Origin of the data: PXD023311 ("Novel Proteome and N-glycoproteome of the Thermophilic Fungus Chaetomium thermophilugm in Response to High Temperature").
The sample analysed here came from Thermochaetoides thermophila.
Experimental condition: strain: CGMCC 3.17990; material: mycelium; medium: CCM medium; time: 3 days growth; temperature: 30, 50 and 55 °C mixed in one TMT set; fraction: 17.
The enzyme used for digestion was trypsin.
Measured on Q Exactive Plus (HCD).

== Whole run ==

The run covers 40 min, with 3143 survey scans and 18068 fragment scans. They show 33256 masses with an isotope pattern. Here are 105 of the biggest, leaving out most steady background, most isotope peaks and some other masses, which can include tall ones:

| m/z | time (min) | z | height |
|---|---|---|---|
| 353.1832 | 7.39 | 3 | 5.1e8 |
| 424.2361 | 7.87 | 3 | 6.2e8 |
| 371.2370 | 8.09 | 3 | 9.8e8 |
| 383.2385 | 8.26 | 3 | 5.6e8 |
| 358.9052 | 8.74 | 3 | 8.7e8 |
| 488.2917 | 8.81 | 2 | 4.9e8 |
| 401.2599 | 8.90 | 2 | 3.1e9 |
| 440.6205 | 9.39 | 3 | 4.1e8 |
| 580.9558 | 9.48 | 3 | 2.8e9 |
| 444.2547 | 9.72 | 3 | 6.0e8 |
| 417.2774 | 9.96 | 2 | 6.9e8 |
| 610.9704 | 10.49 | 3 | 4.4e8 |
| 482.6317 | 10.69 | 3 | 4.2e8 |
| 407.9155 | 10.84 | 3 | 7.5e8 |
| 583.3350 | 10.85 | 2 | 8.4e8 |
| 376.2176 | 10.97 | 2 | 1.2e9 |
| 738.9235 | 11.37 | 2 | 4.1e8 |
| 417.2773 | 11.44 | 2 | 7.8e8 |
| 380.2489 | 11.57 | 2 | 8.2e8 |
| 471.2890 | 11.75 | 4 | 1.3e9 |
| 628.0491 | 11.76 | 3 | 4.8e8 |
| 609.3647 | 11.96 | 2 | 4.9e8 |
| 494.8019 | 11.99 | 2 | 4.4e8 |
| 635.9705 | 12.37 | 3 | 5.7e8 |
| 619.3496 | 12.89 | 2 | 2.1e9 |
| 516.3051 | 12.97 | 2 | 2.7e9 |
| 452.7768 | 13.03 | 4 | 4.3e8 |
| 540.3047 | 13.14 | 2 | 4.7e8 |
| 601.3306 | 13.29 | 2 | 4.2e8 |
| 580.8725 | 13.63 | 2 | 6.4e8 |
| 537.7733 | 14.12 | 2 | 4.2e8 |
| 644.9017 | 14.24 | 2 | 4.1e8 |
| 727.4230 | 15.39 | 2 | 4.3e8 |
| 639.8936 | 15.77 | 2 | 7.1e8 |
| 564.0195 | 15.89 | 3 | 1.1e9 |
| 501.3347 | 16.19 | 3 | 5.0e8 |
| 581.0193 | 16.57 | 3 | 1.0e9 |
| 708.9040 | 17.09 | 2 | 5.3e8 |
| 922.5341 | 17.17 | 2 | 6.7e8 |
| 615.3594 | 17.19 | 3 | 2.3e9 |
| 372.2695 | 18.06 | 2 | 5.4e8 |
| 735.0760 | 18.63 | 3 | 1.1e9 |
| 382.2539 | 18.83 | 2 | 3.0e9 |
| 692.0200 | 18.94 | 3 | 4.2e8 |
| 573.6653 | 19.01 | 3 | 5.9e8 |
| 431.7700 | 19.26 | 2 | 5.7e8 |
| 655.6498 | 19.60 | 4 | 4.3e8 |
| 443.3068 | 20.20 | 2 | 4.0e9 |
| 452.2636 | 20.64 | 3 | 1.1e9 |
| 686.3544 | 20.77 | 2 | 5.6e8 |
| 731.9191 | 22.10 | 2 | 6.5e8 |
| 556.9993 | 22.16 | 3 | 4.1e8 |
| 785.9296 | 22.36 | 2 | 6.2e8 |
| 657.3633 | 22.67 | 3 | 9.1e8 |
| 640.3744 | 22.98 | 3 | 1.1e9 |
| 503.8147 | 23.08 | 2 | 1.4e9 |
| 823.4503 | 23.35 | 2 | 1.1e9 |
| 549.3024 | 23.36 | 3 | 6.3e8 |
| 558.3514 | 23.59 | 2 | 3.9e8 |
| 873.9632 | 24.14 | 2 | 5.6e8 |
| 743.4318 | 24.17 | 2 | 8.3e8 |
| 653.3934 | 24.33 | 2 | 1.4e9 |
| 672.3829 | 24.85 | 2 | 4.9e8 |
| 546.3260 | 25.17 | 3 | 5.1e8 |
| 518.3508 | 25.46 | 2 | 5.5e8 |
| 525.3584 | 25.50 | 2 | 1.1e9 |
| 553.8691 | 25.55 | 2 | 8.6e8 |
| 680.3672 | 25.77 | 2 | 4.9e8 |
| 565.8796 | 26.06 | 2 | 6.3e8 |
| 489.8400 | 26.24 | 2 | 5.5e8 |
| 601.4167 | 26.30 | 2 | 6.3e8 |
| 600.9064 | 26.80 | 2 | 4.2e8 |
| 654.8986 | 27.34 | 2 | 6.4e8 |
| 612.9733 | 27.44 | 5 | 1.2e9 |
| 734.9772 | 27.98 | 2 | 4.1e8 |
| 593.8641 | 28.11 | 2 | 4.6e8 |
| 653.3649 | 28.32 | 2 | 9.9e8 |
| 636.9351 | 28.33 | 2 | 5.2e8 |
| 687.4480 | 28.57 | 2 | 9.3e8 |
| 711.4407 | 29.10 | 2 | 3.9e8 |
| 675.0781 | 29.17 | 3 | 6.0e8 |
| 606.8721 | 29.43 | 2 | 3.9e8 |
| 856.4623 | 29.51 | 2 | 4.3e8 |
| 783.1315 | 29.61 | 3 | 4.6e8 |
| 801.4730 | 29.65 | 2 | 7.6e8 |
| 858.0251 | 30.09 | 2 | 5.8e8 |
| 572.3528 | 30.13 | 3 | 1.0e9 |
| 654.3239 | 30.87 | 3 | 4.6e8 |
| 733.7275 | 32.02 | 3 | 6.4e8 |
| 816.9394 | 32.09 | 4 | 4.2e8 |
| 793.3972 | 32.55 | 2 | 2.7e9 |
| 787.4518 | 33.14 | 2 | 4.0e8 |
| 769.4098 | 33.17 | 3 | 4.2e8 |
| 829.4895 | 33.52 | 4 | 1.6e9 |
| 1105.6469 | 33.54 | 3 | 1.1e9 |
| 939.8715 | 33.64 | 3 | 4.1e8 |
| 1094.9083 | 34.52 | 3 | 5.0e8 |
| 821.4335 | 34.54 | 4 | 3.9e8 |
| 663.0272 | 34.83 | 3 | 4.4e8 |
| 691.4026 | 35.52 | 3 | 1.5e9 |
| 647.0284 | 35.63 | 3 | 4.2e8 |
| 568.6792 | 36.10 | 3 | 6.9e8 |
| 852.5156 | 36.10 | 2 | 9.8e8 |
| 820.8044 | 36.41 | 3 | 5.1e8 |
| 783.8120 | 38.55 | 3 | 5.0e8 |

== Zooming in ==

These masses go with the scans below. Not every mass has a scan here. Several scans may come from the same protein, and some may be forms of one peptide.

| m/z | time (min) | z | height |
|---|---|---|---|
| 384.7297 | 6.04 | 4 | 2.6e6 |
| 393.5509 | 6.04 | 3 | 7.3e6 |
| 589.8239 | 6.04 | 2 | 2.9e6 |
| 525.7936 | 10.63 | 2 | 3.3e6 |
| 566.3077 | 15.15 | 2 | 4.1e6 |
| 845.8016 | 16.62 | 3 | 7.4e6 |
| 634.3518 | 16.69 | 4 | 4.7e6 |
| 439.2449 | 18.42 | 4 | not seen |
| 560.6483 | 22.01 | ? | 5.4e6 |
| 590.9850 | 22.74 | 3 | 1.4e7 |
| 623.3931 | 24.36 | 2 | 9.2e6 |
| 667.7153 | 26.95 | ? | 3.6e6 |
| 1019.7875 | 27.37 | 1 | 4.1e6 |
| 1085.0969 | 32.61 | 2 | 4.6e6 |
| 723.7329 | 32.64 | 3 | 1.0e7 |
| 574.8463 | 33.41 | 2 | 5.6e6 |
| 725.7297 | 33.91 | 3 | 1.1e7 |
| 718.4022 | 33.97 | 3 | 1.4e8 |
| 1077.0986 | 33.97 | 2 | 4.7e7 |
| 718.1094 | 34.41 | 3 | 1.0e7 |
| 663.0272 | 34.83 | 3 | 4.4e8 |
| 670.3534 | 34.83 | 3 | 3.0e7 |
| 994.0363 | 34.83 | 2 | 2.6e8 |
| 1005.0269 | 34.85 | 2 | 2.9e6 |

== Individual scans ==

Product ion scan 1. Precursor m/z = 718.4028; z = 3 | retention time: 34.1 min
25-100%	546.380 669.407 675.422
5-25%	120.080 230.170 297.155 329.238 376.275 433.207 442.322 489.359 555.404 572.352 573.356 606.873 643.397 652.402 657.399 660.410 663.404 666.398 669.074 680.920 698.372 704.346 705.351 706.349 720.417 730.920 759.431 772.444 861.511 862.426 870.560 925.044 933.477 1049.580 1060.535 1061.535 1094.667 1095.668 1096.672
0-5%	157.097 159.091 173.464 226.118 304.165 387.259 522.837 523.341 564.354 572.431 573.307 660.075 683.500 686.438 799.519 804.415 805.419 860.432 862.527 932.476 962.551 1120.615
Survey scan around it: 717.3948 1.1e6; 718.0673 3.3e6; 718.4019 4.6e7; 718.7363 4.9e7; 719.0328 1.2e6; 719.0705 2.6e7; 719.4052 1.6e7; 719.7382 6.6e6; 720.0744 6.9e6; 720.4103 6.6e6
Best match: (tmt)-VDEMVGAQPQALLGLLNR (fairly high, 90%)
Peaks accounted for:
tag ion	230.170
b1	329.238
y5	572.352
b3	573.307
b4	704.346
b6	860.432
y10	1094.667

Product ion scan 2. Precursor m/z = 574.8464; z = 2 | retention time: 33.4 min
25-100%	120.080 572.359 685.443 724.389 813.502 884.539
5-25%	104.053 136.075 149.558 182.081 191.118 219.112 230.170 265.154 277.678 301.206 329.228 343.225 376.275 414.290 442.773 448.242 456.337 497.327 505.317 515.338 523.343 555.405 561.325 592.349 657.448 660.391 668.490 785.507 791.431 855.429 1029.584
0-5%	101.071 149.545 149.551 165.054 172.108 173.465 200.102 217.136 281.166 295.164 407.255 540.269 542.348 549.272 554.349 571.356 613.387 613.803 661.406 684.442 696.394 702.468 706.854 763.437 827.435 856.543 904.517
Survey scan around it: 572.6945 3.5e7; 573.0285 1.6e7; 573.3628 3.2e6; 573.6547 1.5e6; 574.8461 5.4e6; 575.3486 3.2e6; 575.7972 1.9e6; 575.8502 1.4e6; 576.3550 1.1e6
Best match: (tmt)-AITGIQAFV (high, 99%)
Peaks accounted for:
imm Q	101.071
imm F	120.080
internal QA-CO	172.108
internal AF-CO	191.118
internal QA	200.102
internal AF	219.112
tag ion	230.170
y2	265.154
b1	301.206
b2	414.290
b3-H2O	497.327
b3	515.338
b4-H2O	554.349
b4	572.359
a5	657.448
b5	685.443
a6	785.507
b6	813.502
a7	856.543
b7	884.539

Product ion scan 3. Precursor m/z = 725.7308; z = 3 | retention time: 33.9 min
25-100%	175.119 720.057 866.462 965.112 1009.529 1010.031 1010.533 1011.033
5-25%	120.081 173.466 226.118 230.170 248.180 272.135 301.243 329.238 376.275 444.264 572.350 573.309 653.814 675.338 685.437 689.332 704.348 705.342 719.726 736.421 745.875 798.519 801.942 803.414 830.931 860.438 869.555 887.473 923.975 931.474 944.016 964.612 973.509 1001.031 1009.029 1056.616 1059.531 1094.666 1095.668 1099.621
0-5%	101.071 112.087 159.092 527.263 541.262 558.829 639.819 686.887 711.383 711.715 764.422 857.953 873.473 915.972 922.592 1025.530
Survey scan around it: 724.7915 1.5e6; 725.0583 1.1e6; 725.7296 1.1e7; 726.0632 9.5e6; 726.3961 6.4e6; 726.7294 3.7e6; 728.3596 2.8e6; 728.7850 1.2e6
Best match: unassigned

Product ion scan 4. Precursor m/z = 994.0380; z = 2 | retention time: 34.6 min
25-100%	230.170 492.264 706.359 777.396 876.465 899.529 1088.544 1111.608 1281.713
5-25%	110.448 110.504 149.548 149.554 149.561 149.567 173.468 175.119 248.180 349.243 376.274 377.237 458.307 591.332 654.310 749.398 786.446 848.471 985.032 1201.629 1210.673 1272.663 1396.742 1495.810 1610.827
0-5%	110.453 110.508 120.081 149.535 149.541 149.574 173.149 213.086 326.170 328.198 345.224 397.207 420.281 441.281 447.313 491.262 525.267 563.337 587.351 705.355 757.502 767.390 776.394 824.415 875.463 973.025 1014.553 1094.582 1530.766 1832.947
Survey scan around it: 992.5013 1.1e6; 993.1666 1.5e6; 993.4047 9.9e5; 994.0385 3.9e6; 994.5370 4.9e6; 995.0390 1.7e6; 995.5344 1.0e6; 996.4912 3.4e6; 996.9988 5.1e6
Best match: (tmt)-FDVDAVPDLAQELGIR (high, 99%)
Peaks accounted for:
imm F	120.081
y1	175.119
internal PD	213.086
tag ion	230.170
internal PDL	326.170
y3-NH3	328.198
y3	345.224
a1	349.243
b1	377.237
internal PDLA	397.207
y4-NH3	441.281
y4	458.307
b2	492.264
internal PDLAQ	525.267
a3	563.337
y5	587.351
b3	591.332
internal PDLAQE	654.310
b4	706.359
a5	749.398
b5	777.396
y7	786.446
a6	848.471
b6	876.465
y8	899.529
prec-H2O++	985.032
y9	1014.553
b8	1088.544
y10-NH3	1094.582
y10	1111.608
b9	1201.629
y11	1210.673
b10	1272.663
y12	1281.713
y13	1396.742
y14	1495.810
y15	1610.827

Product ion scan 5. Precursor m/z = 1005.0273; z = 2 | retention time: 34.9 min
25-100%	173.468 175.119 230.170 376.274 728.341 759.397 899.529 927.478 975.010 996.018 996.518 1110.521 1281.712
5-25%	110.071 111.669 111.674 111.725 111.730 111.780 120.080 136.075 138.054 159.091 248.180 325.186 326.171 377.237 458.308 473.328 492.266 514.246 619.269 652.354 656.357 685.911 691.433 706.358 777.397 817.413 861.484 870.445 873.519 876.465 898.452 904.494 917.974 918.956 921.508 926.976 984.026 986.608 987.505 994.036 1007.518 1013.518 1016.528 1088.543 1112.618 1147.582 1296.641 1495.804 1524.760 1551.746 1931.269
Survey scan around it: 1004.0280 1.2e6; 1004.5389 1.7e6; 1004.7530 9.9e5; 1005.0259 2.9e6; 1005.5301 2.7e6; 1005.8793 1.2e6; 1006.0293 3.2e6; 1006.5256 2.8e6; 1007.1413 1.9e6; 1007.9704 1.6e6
Best match: (tmt)-FDVDAVPDLAQELGIR with a sodium ion in place of a proton (+21.982 Da); the site is not settled (low, 40%)
Peaks accounted for:
imm F	120.080
y1	175.119
tag ion	230.170
internal PDL	326.171
b1	377.237
y4	458.308
b2	492.266
b4	728.341
y14++	759.397
b6	898.452
y8	899.529
prec-H2O++	996.018
prec-NH3++	996.518
b8	1110.521
y12	1281.712
b12	1551.746

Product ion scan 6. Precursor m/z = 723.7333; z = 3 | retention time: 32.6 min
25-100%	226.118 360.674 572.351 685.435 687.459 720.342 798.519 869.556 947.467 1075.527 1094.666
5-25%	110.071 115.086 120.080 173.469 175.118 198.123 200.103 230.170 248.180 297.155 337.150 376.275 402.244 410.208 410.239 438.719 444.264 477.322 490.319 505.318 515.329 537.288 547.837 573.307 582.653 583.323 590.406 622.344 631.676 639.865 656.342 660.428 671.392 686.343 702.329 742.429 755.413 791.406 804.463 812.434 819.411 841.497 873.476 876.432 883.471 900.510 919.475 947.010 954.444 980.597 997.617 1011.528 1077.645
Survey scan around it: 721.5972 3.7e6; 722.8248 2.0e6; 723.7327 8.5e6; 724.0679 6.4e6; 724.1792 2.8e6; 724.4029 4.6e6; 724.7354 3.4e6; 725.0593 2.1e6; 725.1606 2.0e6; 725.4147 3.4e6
Compared with scan 1, the neutral mass is about 15.99 Da heavier. Shared peaks include that scan's b3, y5 and y10. Shifted by that mass: that scan's b4 to 720.342, b6 to 876.432.
Best match: (tmt)-VDEM(ox)VGAQPQALLGLLNR (high, 99%)
Peaks accounted for:
y1	175.118
internal QP-CO	198.123
internal AQ	200.103
internal QP	226.118
tag ion	230.170
internal AQP	297.155
y3	402.244
internal PQAL	410.239
b2	444.264
y4	515.329
y10++	547.837
y5	572.351
b3	573.307
b4-CH4SO	656.342
y6	685.435
b4-H2O	702.329
b4	720.342
b5-CH4SO	755.413
y7	798.519
b6-CH4SO	812.434
b5	819.411
y8	869.556
b6	876.432
b7-CH4SO	883.471
a7	919.475
b7	947.467
y9	997.617
b8-CH4SO	1011.528
b8	1075.527
y10-NH3	1077.645
y10	1094.666

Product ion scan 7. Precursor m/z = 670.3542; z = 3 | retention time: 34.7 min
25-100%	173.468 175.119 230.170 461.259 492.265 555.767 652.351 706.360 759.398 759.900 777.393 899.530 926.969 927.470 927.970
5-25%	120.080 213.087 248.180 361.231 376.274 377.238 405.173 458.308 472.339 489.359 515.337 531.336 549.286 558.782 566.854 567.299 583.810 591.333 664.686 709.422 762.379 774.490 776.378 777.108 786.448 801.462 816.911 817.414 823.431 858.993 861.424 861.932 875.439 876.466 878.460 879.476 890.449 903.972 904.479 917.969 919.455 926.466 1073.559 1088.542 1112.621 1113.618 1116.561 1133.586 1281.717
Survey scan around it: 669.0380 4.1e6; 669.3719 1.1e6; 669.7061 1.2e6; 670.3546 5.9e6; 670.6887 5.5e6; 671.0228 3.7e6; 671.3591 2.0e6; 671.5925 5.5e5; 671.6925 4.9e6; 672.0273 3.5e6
Compared with scan 4, this peptide measures about 21.98 Da heavier. The peaks in common include scan 4's b3, b4, b5, b6, y1, y4, y7 and y8. Moved by the same mass: that scan's y10 to 1133.586.
Best match: (tmt)-FDVDAVPDLAQELGIR plus a sodium ion in place of a proton (+21.982 Da), site not determined (fairly high, 90%)
Peaks accounted for:
imm F	120.080
y1	175.119
tag ion	230.170
b1	377.238
internal AVPD(na)	405.173
y4	458.308
b2	492.265
y10-NH3++	558.782
y10++	567.299
b3	591.333
y12++	652.351
b4	706.360
y14++	759.398
y14++ isotope	759.900
b5	777.393
y7	786.448
y15++	816.911
y15++ isotope	817.414
b6	876.466
y8	899.530
y10-NH3	1116.561
y10	1133.586

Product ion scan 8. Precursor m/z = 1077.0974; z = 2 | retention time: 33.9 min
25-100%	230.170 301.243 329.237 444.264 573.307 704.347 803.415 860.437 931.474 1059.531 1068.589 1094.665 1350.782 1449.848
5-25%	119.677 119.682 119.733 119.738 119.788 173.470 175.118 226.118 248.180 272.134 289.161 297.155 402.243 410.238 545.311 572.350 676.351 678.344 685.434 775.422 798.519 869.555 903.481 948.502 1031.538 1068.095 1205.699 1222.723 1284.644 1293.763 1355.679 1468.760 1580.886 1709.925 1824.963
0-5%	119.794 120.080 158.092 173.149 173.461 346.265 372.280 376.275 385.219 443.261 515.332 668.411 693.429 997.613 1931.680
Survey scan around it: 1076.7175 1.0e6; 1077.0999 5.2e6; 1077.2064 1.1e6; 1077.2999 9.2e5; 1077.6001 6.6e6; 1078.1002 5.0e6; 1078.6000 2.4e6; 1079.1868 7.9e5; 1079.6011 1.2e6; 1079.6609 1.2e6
Same neutral mass as scan 1, at another charge and at about the same time. Recurring here: that scan's b1, b3, b4, b6, y5 and y10.
Best match: (tmt)-VDEMVGAQPQALLGLLNR (high, 99%)
Peaks accounted for:
y1-NH3	158.092
y1	175.118
internal QP	226.118
tag ion	230.170
y2-NH3	272.134
y2	289.161
internal AQP	297.155
a1	301.243
b1	329.237
y3-NH3	385.219
y3	402.243
internal PQAL	410.238
b2	444.264
y4	515.332
a3	545.311
y5	572.350
b3	573.307
y6-NH3	668.411
a4	676.351
y6	685.434
b4	704.347
a5	775.422
y7	798.519
b5	803.415
b6	860.437
y8	869.555
a7	903.481
b7	931.474
y9	997.613
a8	1031.538
b8	1059.531
prec-H2O++	1068.095
prec-NH3++	1068.589
y10	1094.665
y11-NH3	1205.699
y11	1222.723
b10	1284.644
y12	1293.763
y13	1350.782
b11	1355.679
y14	1449.848
b12	1468.760
y15	1580.886
y16	1709.925
y17	1824.963

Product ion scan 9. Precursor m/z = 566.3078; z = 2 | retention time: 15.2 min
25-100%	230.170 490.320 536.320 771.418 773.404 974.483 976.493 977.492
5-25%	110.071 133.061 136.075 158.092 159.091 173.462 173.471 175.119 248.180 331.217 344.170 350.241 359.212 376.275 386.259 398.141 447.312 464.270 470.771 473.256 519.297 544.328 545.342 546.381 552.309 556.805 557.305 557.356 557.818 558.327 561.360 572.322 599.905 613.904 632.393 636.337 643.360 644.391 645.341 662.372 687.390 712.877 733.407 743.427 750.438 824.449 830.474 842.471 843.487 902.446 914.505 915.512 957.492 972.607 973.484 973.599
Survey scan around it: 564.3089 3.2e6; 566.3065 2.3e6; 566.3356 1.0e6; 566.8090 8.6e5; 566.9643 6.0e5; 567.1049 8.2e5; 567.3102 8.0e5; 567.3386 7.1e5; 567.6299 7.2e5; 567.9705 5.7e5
Best match: (tmt)-EGGVAQWR (high, 98%)
Peaks accounted for:
y1-NH3	158.092
imm W	159.091
y1	175.119
tag ion	230.170
a1	331.217
y2-NH3	344.170
b1	359.212
b3	473.256
a4	544.328
prec-H2O++	557.305
b4	572.322
b5	643.360
a6	743.427
b6	771.418
y7	773.404
b7	957.492

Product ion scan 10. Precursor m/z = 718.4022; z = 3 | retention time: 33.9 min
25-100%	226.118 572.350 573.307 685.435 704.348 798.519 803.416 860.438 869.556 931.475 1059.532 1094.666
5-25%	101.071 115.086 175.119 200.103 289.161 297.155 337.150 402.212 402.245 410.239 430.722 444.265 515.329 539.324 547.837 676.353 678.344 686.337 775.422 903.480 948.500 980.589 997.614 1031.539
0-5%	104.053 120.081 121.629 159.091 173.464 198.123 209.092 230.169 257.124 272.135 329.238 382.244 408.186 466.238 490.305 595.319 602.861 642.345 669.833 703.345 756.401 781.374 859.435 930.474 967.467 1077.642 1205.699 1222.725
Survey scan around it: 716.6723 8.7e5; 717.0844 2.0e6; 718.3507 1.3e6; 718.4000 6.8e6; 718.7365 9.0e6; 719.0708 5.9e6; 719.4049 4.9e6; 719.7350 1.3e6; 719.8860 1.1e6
Same precursor as scan 1 and at about the same time. Shared peaks include scan 1's b1, b3, b4, b6, y5 and y10.
Best match: (tmt)-VDEMVGAQPQALLGLLNR (high, 99%)
Peaks accounted for:
imm Q	101.071
imm M	104.053
y1	175.119
internal QP-CO	198.123
internal AQ	200.103
internal QP	226.118
tag ion	230.169
internal GAQ	257.124
y2-NH3	272.135
y2	289.161
internal AQP	297.155
b1	329.238
y3	402.245
internal PQAL	410.239
b2	444.265
y4	515.329
y10-NH3++	539.324
y10++	547.837
y5	572.350
b3	573.307
a4	676.353
y6	685.435
b4-H2O	686.337
b4	704.348
a5	775.422
y7	798.519
b5	803.416
b6	860.438
y8	869.556
a7	903.480
b7	931.475
y9-NH3	980.589
y9	997.614
a8	1031.539
b8	1059.532
y10-NH3	1077.642
y10	1094.666
y11-NH3	1205.699
y11	1222.725

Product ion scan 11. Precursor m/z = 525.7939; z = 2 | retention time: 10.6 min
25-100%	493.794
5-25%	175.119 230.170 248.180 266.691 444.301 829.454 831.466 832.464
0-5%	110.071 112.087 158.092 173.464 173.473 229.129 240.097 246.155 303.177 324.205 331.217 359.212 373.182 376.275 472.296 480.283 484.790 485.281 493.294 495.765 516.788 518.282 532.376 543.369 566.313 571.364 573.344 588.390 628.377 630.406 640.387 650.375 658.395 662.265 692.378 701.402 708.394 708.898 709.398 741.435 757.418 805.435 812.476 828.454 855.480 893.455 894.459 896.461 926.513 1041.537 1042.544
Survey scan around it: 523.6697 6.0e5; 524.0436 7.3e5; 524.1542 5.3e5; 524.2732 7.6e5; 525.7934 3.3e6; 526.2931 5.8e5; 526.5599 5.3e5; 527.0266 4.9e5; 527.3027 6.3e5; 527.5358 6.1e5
Best match: (tmt)-EIVSM(ox)AR (high, 99%)
Peaks accounted for:
imm R-NH3	112.087
y1-NH3	158.092
y1	175.119
y2-NH3	229.129
tag ion	230.170
y2	246.155
a1	331.217
b1	359.212
a2	444.301
b2	472.296
prec-CH4SO++	493.794
prec-H2O++	516.788
a3	543.369
b3	571.364
y6-CH4SO	628.377
a4	630.406
b4-H2O	640.387
b4	658.395
y6	692.378
b5-CH4SO	741.435
b5	805.435

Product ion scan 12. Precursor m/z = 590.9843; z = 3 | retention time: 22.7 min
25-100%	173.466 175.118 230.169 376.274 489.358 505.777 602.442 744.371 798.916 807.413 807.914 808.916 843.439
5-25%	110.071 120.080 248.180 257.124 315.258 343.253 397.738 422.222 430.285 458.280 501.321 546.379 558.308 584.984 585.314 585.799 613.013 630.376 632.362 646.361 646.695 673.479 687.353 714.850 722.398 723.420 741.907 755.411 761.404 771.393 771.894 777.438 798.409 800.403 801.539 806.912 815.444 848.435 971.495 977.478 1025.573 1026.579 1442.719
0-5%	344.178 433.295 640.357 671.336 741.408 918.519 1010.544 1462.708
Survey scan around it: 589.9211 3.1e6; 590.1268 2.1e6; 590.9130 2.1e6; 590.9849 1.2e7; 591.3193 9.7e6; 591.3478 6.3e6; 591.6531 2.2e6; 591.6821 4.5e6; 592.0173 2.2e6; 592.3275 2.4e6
Best match: (tmt)-LSAMESEFK(tmt)DR (high, 99%)
Peaks accounted for:
imm F	120.080
y1	175.118
tag ion	230.169
a1	315.258
b1	343.253
y4++	397.738
b2	430.285
b3	501.321
y6++	505.777
prec-H2O+++	584.984
prec-NH3+++	585.314
y3-NH3	630.376
b4	632.362
y9++	671.336
y10++	714.850
b9++	741.408
b9++ isotope	741.907
b5	761.404
y4-NH3	777.438
b10++	798.916
b6	848.435
b7	977.478
y6	1010.544
Probable second peptide in the scan: (tmt)-DVGGEGVQQALLK(tmt)/3 at m/z 591.35, with y1 376.274, y2 489.358, b4 558.308, y3 602.442, y4 673.479, b5 687.353, b6 744.371, y5 801.539, b7 843.439, b8 971.495

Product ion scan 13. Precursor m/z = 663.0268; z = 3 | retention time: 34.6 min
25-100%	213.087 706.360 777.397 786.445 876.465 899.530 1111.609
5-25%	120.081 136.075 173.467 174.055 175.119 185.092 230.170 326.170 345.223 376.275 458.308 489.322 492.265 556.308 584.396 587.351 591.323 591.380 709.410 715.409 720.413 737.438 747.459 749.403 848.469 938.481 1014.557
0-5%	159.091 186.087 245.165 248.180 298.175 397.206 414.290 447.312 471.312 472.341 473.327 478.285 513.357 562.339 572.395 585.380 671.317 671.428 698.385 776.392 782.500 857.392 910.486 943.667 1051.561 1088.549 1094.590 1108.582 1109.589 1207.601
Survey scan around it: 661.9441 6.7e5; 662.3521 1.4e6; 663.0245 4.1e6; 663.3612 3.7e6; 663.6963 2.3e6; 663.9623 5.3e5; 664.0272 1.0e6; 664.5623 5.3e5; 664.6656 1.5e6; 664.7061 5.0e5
The same neutral mass as scan 4, in a different charge state and at about the same time. Shared peaks include that scan's y1, y3, y4, y5, y7, y8, y9 and y10.
Best match: (tmt)-FDVDAVPDLAQELGIR (high, 99%)
Peaks accounted for:
imm F	120.081
y1	175.119
internal PD-CO	185.092
internal PD	213.087
tag ion	230.170
internal PDL	326.170
y3	345.223
internal PDLA	397.206
y4	458.308
b2	492.265
y10++	556.308
y5	587.351
y6-NH3	698.385
b4	706.360
y6	715.409
a5	749.403
b5	777.397
y7	786.445
a6	848.469
b6	876.465
y8	899.530
y9	1014.557
b8	1088.549
y10-NH3	1094.590
y10	1111.609

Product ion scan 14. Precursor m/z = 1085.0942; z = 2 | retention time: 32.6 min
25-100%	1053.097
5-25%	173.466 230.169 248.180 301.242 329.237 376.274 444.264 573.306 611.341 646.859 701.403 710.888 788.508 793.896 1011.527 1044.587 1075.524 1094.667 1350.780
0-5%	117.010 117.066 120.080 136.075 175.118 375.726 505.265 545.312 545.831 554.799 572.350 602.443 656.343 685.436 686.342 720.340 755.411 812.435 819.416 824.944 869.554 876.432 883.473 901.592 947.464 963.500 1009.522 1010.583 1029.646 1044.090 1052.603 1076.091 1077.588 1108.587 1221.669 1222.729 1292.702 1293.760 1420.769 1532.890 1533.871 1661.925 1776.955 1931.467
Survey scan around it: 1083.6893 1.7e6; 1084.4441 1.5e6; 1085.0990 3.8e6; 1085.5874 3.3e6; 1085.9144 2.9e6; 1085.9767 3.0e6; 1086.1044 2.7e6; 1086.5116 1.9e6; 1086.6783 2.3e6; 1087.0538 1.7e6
Same neutral mass as scan 6, in a different charge state and at about the same time. The peaks in common include that scan's b6, b7, b8, y1, y5, y6, y8 and y10.
Best match: (tmt)-VDEM(ox)VGAQPQALLGLLNR (high, 99%)
Peaks accounted for:
y1	175.118
tag ion	230.169
a1	301.242
b1	329.237
b2	444.264
a3	545.312
y5	572.350
b3	573.306
b4-CH4SO	656.343
y6	685.436
b4	720.340
b5-CH4SO	755.411
b6-CH4SO	812.435
b5	819.416
y8	869.554
b6	876.432
b7-CH4SO	883.473
b7	947.464
b8-CH4SO	1011.527
prec-CH4SO++	1053.097
b8	1075.524
prec-H2O++	1076.091
y10	1094.667
b9-CH4SO	1108.587
y11	1222.729
y12	1293.760
y13	1350.780
y15-CH4SO	1532.890
y16-CH4SO	1661.925
y17-CH4SO	1776.955

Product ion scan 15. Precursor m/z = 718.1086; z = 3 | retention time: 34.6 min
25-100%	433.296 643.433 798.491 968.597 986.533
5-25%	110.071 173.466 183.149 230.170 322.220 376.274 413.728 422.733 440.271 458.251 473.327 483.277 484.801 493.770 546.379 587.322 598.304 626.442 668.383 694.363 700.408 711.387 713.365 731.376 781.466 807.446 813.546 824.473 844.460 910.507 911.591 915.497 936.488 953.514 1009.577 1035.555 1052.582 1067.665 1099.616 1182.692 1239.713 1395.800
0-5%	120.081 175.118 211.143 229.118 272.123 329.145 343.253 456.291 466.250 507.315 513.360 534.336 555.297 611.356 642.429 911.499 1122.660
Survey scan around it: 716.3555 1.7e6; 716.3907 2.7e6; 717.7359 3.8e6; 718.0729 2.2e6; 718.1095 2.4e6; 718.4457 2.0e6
Best match: not identified

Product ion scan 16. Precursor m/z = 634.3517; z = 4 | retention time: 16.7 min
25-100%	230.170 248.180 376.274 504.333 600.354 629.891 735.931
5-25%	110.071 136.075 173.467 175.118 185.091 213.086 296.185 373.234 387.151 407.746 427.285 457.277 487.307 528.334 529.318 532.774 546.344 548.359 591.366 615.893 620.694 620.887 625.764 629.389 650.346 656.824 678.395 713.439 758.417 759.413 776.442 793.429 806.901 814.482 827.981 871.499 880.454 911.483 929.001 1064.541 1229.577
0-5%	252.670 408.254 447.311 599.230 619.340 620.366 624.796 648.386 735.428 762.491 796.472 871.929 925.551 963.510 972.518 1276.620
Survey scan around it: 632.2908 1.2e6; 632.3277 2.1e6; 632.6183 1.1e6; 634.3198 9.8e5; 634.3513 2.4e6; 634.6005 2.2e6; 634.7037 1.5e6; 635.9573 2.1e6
Best match: (tmt)-EVAALTSK(tmt)PDPSSDSSQK(tmt) (high, 99%)
Peaks accounted for:
internal PS	185.091
internal PD	213.086
tag ion	230.170
y2++	252.670
y3++	296.185
y1	376.274
internal DPSS	387.151
y2-NH3	487.307
y2	504.333
internal TSK(tmt)-H2O	528.334
b3	529.318
y8++	532.774
internal TSK(tmt)	546.344
y3	591.366
internal PDPSSD	599.230
b4	600.354
b8-H2O++	620.887
b8++	629.891
y4	678.395
b5	713.439
b10++	735.931
y5	793.429
b6-H2O	796.472
b6	814.482
y6	880.454
y13++	911.483
b14++	929.001
b15-H2O++	963.510
b15++	972.518
y8	1064.541
y10	1276.620

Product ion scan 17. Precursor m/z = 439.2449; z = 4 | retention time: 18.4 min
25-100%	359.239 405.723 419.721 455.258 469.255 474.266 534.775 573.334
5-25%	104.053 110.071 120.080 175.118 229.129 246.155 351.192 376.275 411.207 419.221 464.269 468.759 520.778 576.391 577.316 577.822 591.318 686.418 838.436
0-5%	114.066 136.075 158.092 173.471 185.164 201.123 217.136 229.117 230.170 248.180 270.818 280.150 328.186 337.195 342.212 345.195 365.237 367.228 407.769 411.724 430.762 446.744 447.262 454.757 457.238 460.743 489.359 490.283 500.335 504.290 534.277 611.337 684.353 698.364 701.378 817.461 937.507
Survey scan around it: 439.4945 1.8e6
Best match: (tmt)-DRAEHVMLVDLAR (high, 99%)
Peaks accounted for:
imm M	104.053
imm H	110.071
y1-NH3	158.092
y1	175.118
internal DL-CO	201.123
internal DL	229.117
y2-NH3	229.129
tag ion	230.170
y2	246.155
b5+++	280.150
internal LVD	328.186
y3-NH3	342.212
b1	345.195
b4++	351.192
y3	359.239
b5-NH3++	411.207
b5++	419.721
y4-NH3	457.238
b6-NH3++	460.743
b6++	469.255
y4	474.266
b7++	534.775
y5	573.334
b8++	591.318
b4-NH3	684.353
y6	686.418
b10++	698.364
b4	701.378
y7	817.461
b5	838.436
b6	937.507

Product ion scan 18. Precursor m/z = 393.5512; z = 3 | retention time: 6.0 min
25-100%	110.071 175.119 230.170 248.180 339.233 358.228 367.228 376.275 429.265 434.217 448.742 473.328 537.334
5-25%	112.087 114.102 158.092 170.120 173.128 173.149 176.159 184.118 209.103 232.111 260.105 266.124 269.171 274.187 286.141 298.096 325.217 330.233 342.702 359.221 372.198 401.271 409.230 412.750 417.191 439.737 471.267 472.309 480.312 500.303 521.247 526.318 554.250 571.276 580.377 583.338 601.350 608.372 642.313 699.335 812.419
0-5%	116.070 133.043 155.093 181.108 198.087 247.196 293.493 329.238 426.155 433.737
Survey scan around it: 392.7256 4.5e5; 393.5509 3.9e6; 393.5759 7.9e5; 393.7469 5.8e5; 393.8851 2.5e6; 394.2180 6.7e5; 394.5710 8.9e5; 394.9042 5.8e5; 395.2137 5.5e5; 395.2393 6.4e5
Best match: (tmt)-HIGAHC(cam)VR (high, 99%)
Peaks accounted for:
imm H	110.071
imm R-NH3	112.087
imm C(cam)	133.043
y1-NH3	158.092
y1	175.119
internal AH-CO	181.108
b1++	184.118
internal AH	209.103
tag ion	230.170
internal C(cam)V-CO	232.111
internal C(cam)V	260.105
internal GAH	266.124
b3++	269.171
y2	274.187
y4++	286.141
internal HC(cam)	298.096
a1	339.233
b1	367.228
y3-NH3	417.191
internal GAHC(cam)	426.155
y3	434.217
b2	480.312
b3	537.334
y4-NH3	554.250
y4	571.276
a4	580.377
b4	608.372
y5	642.313
y6	699.335
y7	812.419

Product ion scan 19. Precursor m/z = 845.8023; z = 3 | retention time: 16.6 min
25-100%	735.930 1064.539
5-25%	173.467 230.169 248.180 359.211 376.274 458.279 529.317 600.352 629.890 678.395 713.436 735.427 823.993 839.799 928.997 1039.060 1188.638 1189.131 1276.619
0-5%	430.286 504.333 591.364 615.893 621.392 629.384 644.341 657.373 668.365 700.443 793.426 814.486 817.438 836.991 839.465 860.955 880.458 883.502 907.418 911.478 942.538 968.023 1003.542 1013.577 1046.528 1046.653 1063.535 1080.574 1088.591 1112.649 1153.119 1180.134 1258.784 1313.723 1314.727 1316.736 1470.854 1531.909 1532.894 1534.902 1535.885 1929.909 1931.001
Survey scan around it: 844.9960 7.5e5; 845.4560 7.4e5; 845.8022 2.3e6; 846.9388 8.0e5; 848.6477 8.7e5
Best match: (tmt)-EVAALTSK(tmt)PDPSSDSSQK(tmt) isolated at M+1 (high, 99%)
Peaks accounted for:
tag ion	230.169
b1	359.211
y1	376.274
a2	430.286
b2	458.279
y2	504.333
b3	529.317
y3	591.364
b4	600.352
b8++	629.890
internal SK(tmt)PD	657.373
y4	678.395
b5	713.436
b10++	735.930
y5	793.426
b6	814.486
y11++	817.438
prec-H2O+++	839.465
prec-NH3+++	839.799
y12++	860.955
y6	880.458
b7-H2O	883.502
y13++	911.478
b14++	928.997
y14++	968.023
y15++	1003.542
y16++	1039.060
y8-H2O	1046.528
y8	1064.539
y17++	1088.591
b8	1258.784
y10	1276.619
b10	1470.854

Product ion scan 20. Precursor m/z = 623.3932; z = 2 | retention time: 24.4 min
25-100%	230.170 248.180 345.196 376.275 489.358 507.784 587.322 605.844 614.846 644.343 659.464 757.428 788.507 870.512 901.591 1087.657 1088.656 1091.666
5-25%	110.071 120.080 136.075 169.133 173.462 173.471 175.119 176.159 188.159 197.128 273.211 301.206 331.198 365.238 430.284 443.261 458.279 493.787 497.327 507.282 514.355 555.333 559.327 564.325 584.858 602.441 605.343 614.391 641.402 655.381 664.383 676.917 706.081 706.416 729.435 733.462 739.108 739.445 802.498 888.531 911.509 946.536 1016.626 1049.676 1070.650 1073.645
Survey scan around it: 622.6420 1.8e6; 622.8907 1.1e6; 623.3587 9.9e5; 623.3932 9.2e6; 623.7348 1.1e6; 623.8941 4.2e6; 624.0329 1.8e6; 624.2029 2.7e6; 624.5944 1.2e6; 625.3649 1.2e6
Best match: (tmt)-DLEGIIK(tmt) (medium, 75%); (tmt)-DLEGLLK(tmt) (very low, 20%)
The I/L forms fit the peaks equally well.
Peaks accounted for (best match):
tag ion	230.170
b1	345.196
y1	376.275
a2	430.284
b2	458.279
y2	489.358
a3	559.327
b3	587.322
y3	602.441
prec-H2O++	614.391
b4	644.343
y4	659.464
a5	729.435
b5	757.428
y5	788.507
b6	870.512
y6	901.591

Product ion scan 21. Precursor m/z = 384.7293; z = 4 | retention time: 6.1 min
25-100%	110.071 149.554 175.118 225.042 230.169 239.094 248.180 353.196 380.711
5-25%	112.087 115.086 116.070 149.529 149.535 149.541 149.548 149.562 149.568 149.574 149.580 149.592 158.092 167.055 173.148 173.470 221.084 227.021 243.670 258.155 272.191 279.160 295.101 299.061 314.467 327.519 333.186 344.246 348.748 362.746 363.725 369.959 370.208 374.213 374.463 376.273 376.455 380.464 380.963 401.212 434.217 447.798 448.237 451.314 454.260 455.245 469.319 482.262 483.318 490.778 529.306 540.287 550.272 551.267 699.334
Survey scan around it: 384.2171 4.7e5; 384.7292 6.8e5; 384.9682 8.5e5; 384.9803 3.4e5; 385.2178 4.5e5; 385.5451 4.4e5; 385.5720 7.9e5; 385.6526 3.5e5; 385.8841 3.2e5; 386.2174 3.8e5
Relative to scan 18, the neutral mass is about 357.26 Da heavier. The peaks in common include scan 18's y1, y3 and y6. Moved by the same mass, divided by the ion's charge: that scan's b1++ to 362.746 (b2++ here), b3++ to 447.798 (b4++ here).
Best match: (tmt)-K(tmt)HIGAHC(cam)VR (high, 99%)
Peaks accounted for:
imm H	110.071
imm R-NH3	112.087
y1-NH3	158.092
y1	175.118
tag ion	230.169
b2++	362.746
y3	434.217
b4++	447.798
b5++	483.318
y6	699.334

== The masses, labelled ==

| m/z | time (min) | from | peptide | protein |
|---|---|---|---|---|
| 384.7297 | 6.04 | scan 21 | (tmt)-K(tmt)HIGAHC(cam)VR | Uncharacterized protein (G0S5S4) |
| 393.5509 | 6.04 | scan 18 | (tmt)-HIGAHC(cam)VR | Uncharacterized protein (G0S5S4) |
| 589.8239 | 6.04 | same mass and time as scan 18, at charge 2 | (tmt)-HIGAHC(cam)VR | Uncharacterized protein (G0S5S4) |
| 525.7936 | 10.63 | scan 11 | (tmt)-EIVSM(ox)AR | Amidophosphoribosyltransferase (G0SE51) |
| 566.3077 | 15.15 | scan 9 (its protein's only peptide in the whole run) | (tmt)-EGGVAQWR | Uncharacterized protein (G0S3X3) (rests on one peptide) |
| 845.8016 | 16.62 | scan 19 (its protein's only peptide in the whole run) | (tmt)-EVAALTSK(tmt)PDPSSDSSQK(tmt) isolated at M+1 | THUMP domain-containing protein (G0SB11) (rests on one peptide) |
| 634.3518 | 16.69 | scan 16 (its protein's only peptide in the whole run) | (tmt)-EVAALTSK(tmt)PDPSSDSSQK(tmt) | THUMP domain-containing protein (G0SB11) (rests on one peptide) |
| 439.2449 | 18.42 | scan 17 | (tmt)-DRAEHVMLVDLAR | Anthranilate synthase component I-like protein (G0S9D5) |
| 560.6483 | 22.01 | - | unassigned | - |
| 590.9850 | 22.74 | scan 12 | (tmt)-LSAMESEFK(tmt)DR | Amidophosphoribosyltransferase (G0SE51) |
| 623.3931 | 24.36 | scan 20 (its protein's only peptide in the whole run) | (tmt)-DLEGIIK(tmt) (I or L uncertain) | uridine/cytidine kinase (G0S493) (rests on one peptide) |
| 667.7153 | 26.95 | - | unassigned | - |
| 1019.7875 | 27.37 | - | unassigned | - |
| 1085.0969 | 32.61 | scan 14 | (tmt)-VDEM(ox)VGAQPQALLGLLNR | Thioredoxin (G0S7P1) |
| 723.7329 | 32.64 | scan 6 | (tmt)-VDEM(ox)VGAQPQALLGLLNR | Thioredoxin (G0S7P1) |
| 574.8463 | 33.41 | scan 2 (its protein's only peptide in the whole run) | (tmt)-AITGIQAFV | glutaryl-CoA dehydrogenase (ETF) (G0S2B8) (rests on one peptide) |
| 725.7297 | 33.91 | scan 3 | unassigned | - |
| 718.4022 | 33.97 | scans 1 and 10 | (tmt)-VDEMVGAQPQALLGLLNR | Thioredoxin (G0S7P1) |
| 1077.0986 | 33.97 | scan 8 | (tmt)-VDEMVGAQPQALLGLLNR | Thioredoxin (G0S7P1) |
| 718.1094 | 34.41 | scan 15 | unassigned | - |
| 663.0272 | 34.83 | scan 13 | (tmt)-FDVDAVPDLAQELGIR | Thioredoxin (G0S7P1) |
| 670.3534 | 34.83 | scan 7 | (tmt)-FDVDAVPDLAQELGIR and a sodium ion in place of a proton (+21.982 Da), position not fixed by the fragments | Thioredoxin (G0S7P1) |
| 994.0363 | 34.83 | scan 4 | (tmt)-FDVDAVPDLAQELGIR | Thioredoxin (G0S7P1) |
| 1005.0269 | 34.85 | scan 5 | (tmt)-FDVDAVPDLAQELGIR and a sodium ion in place of a proton (+21.982 Da), position not fixed by the fragments (only a guess) | Thioredoxin (G0S7P1), if the peptide is right |

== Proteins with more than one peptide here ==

- Scans 1, 4, 6, 7, 8, 10, 13 and 14: 2 peptides of Thioredoxin (CTHT_0037020, G0S7P1, Chaetomium thermophilum). These scans cover residues 59-74 and 88-105 of its 109 residues. Scan 5 may belong here too.
- Scans 11 and 12: 2 peptides of Amidophosphoribosyltransferase (CTHT_0062440, G0SE51, Chaetomium thermophilum). These scans cover residues 361-371 and 388-394 of its 576 residues.
- Scans 18 and 21: 2 peptides of Uncharacterized protein (CTHT_0033440, G0S5S4, Chaetomium thermophilum). These scans cover residues 137-145 of its 273 residues.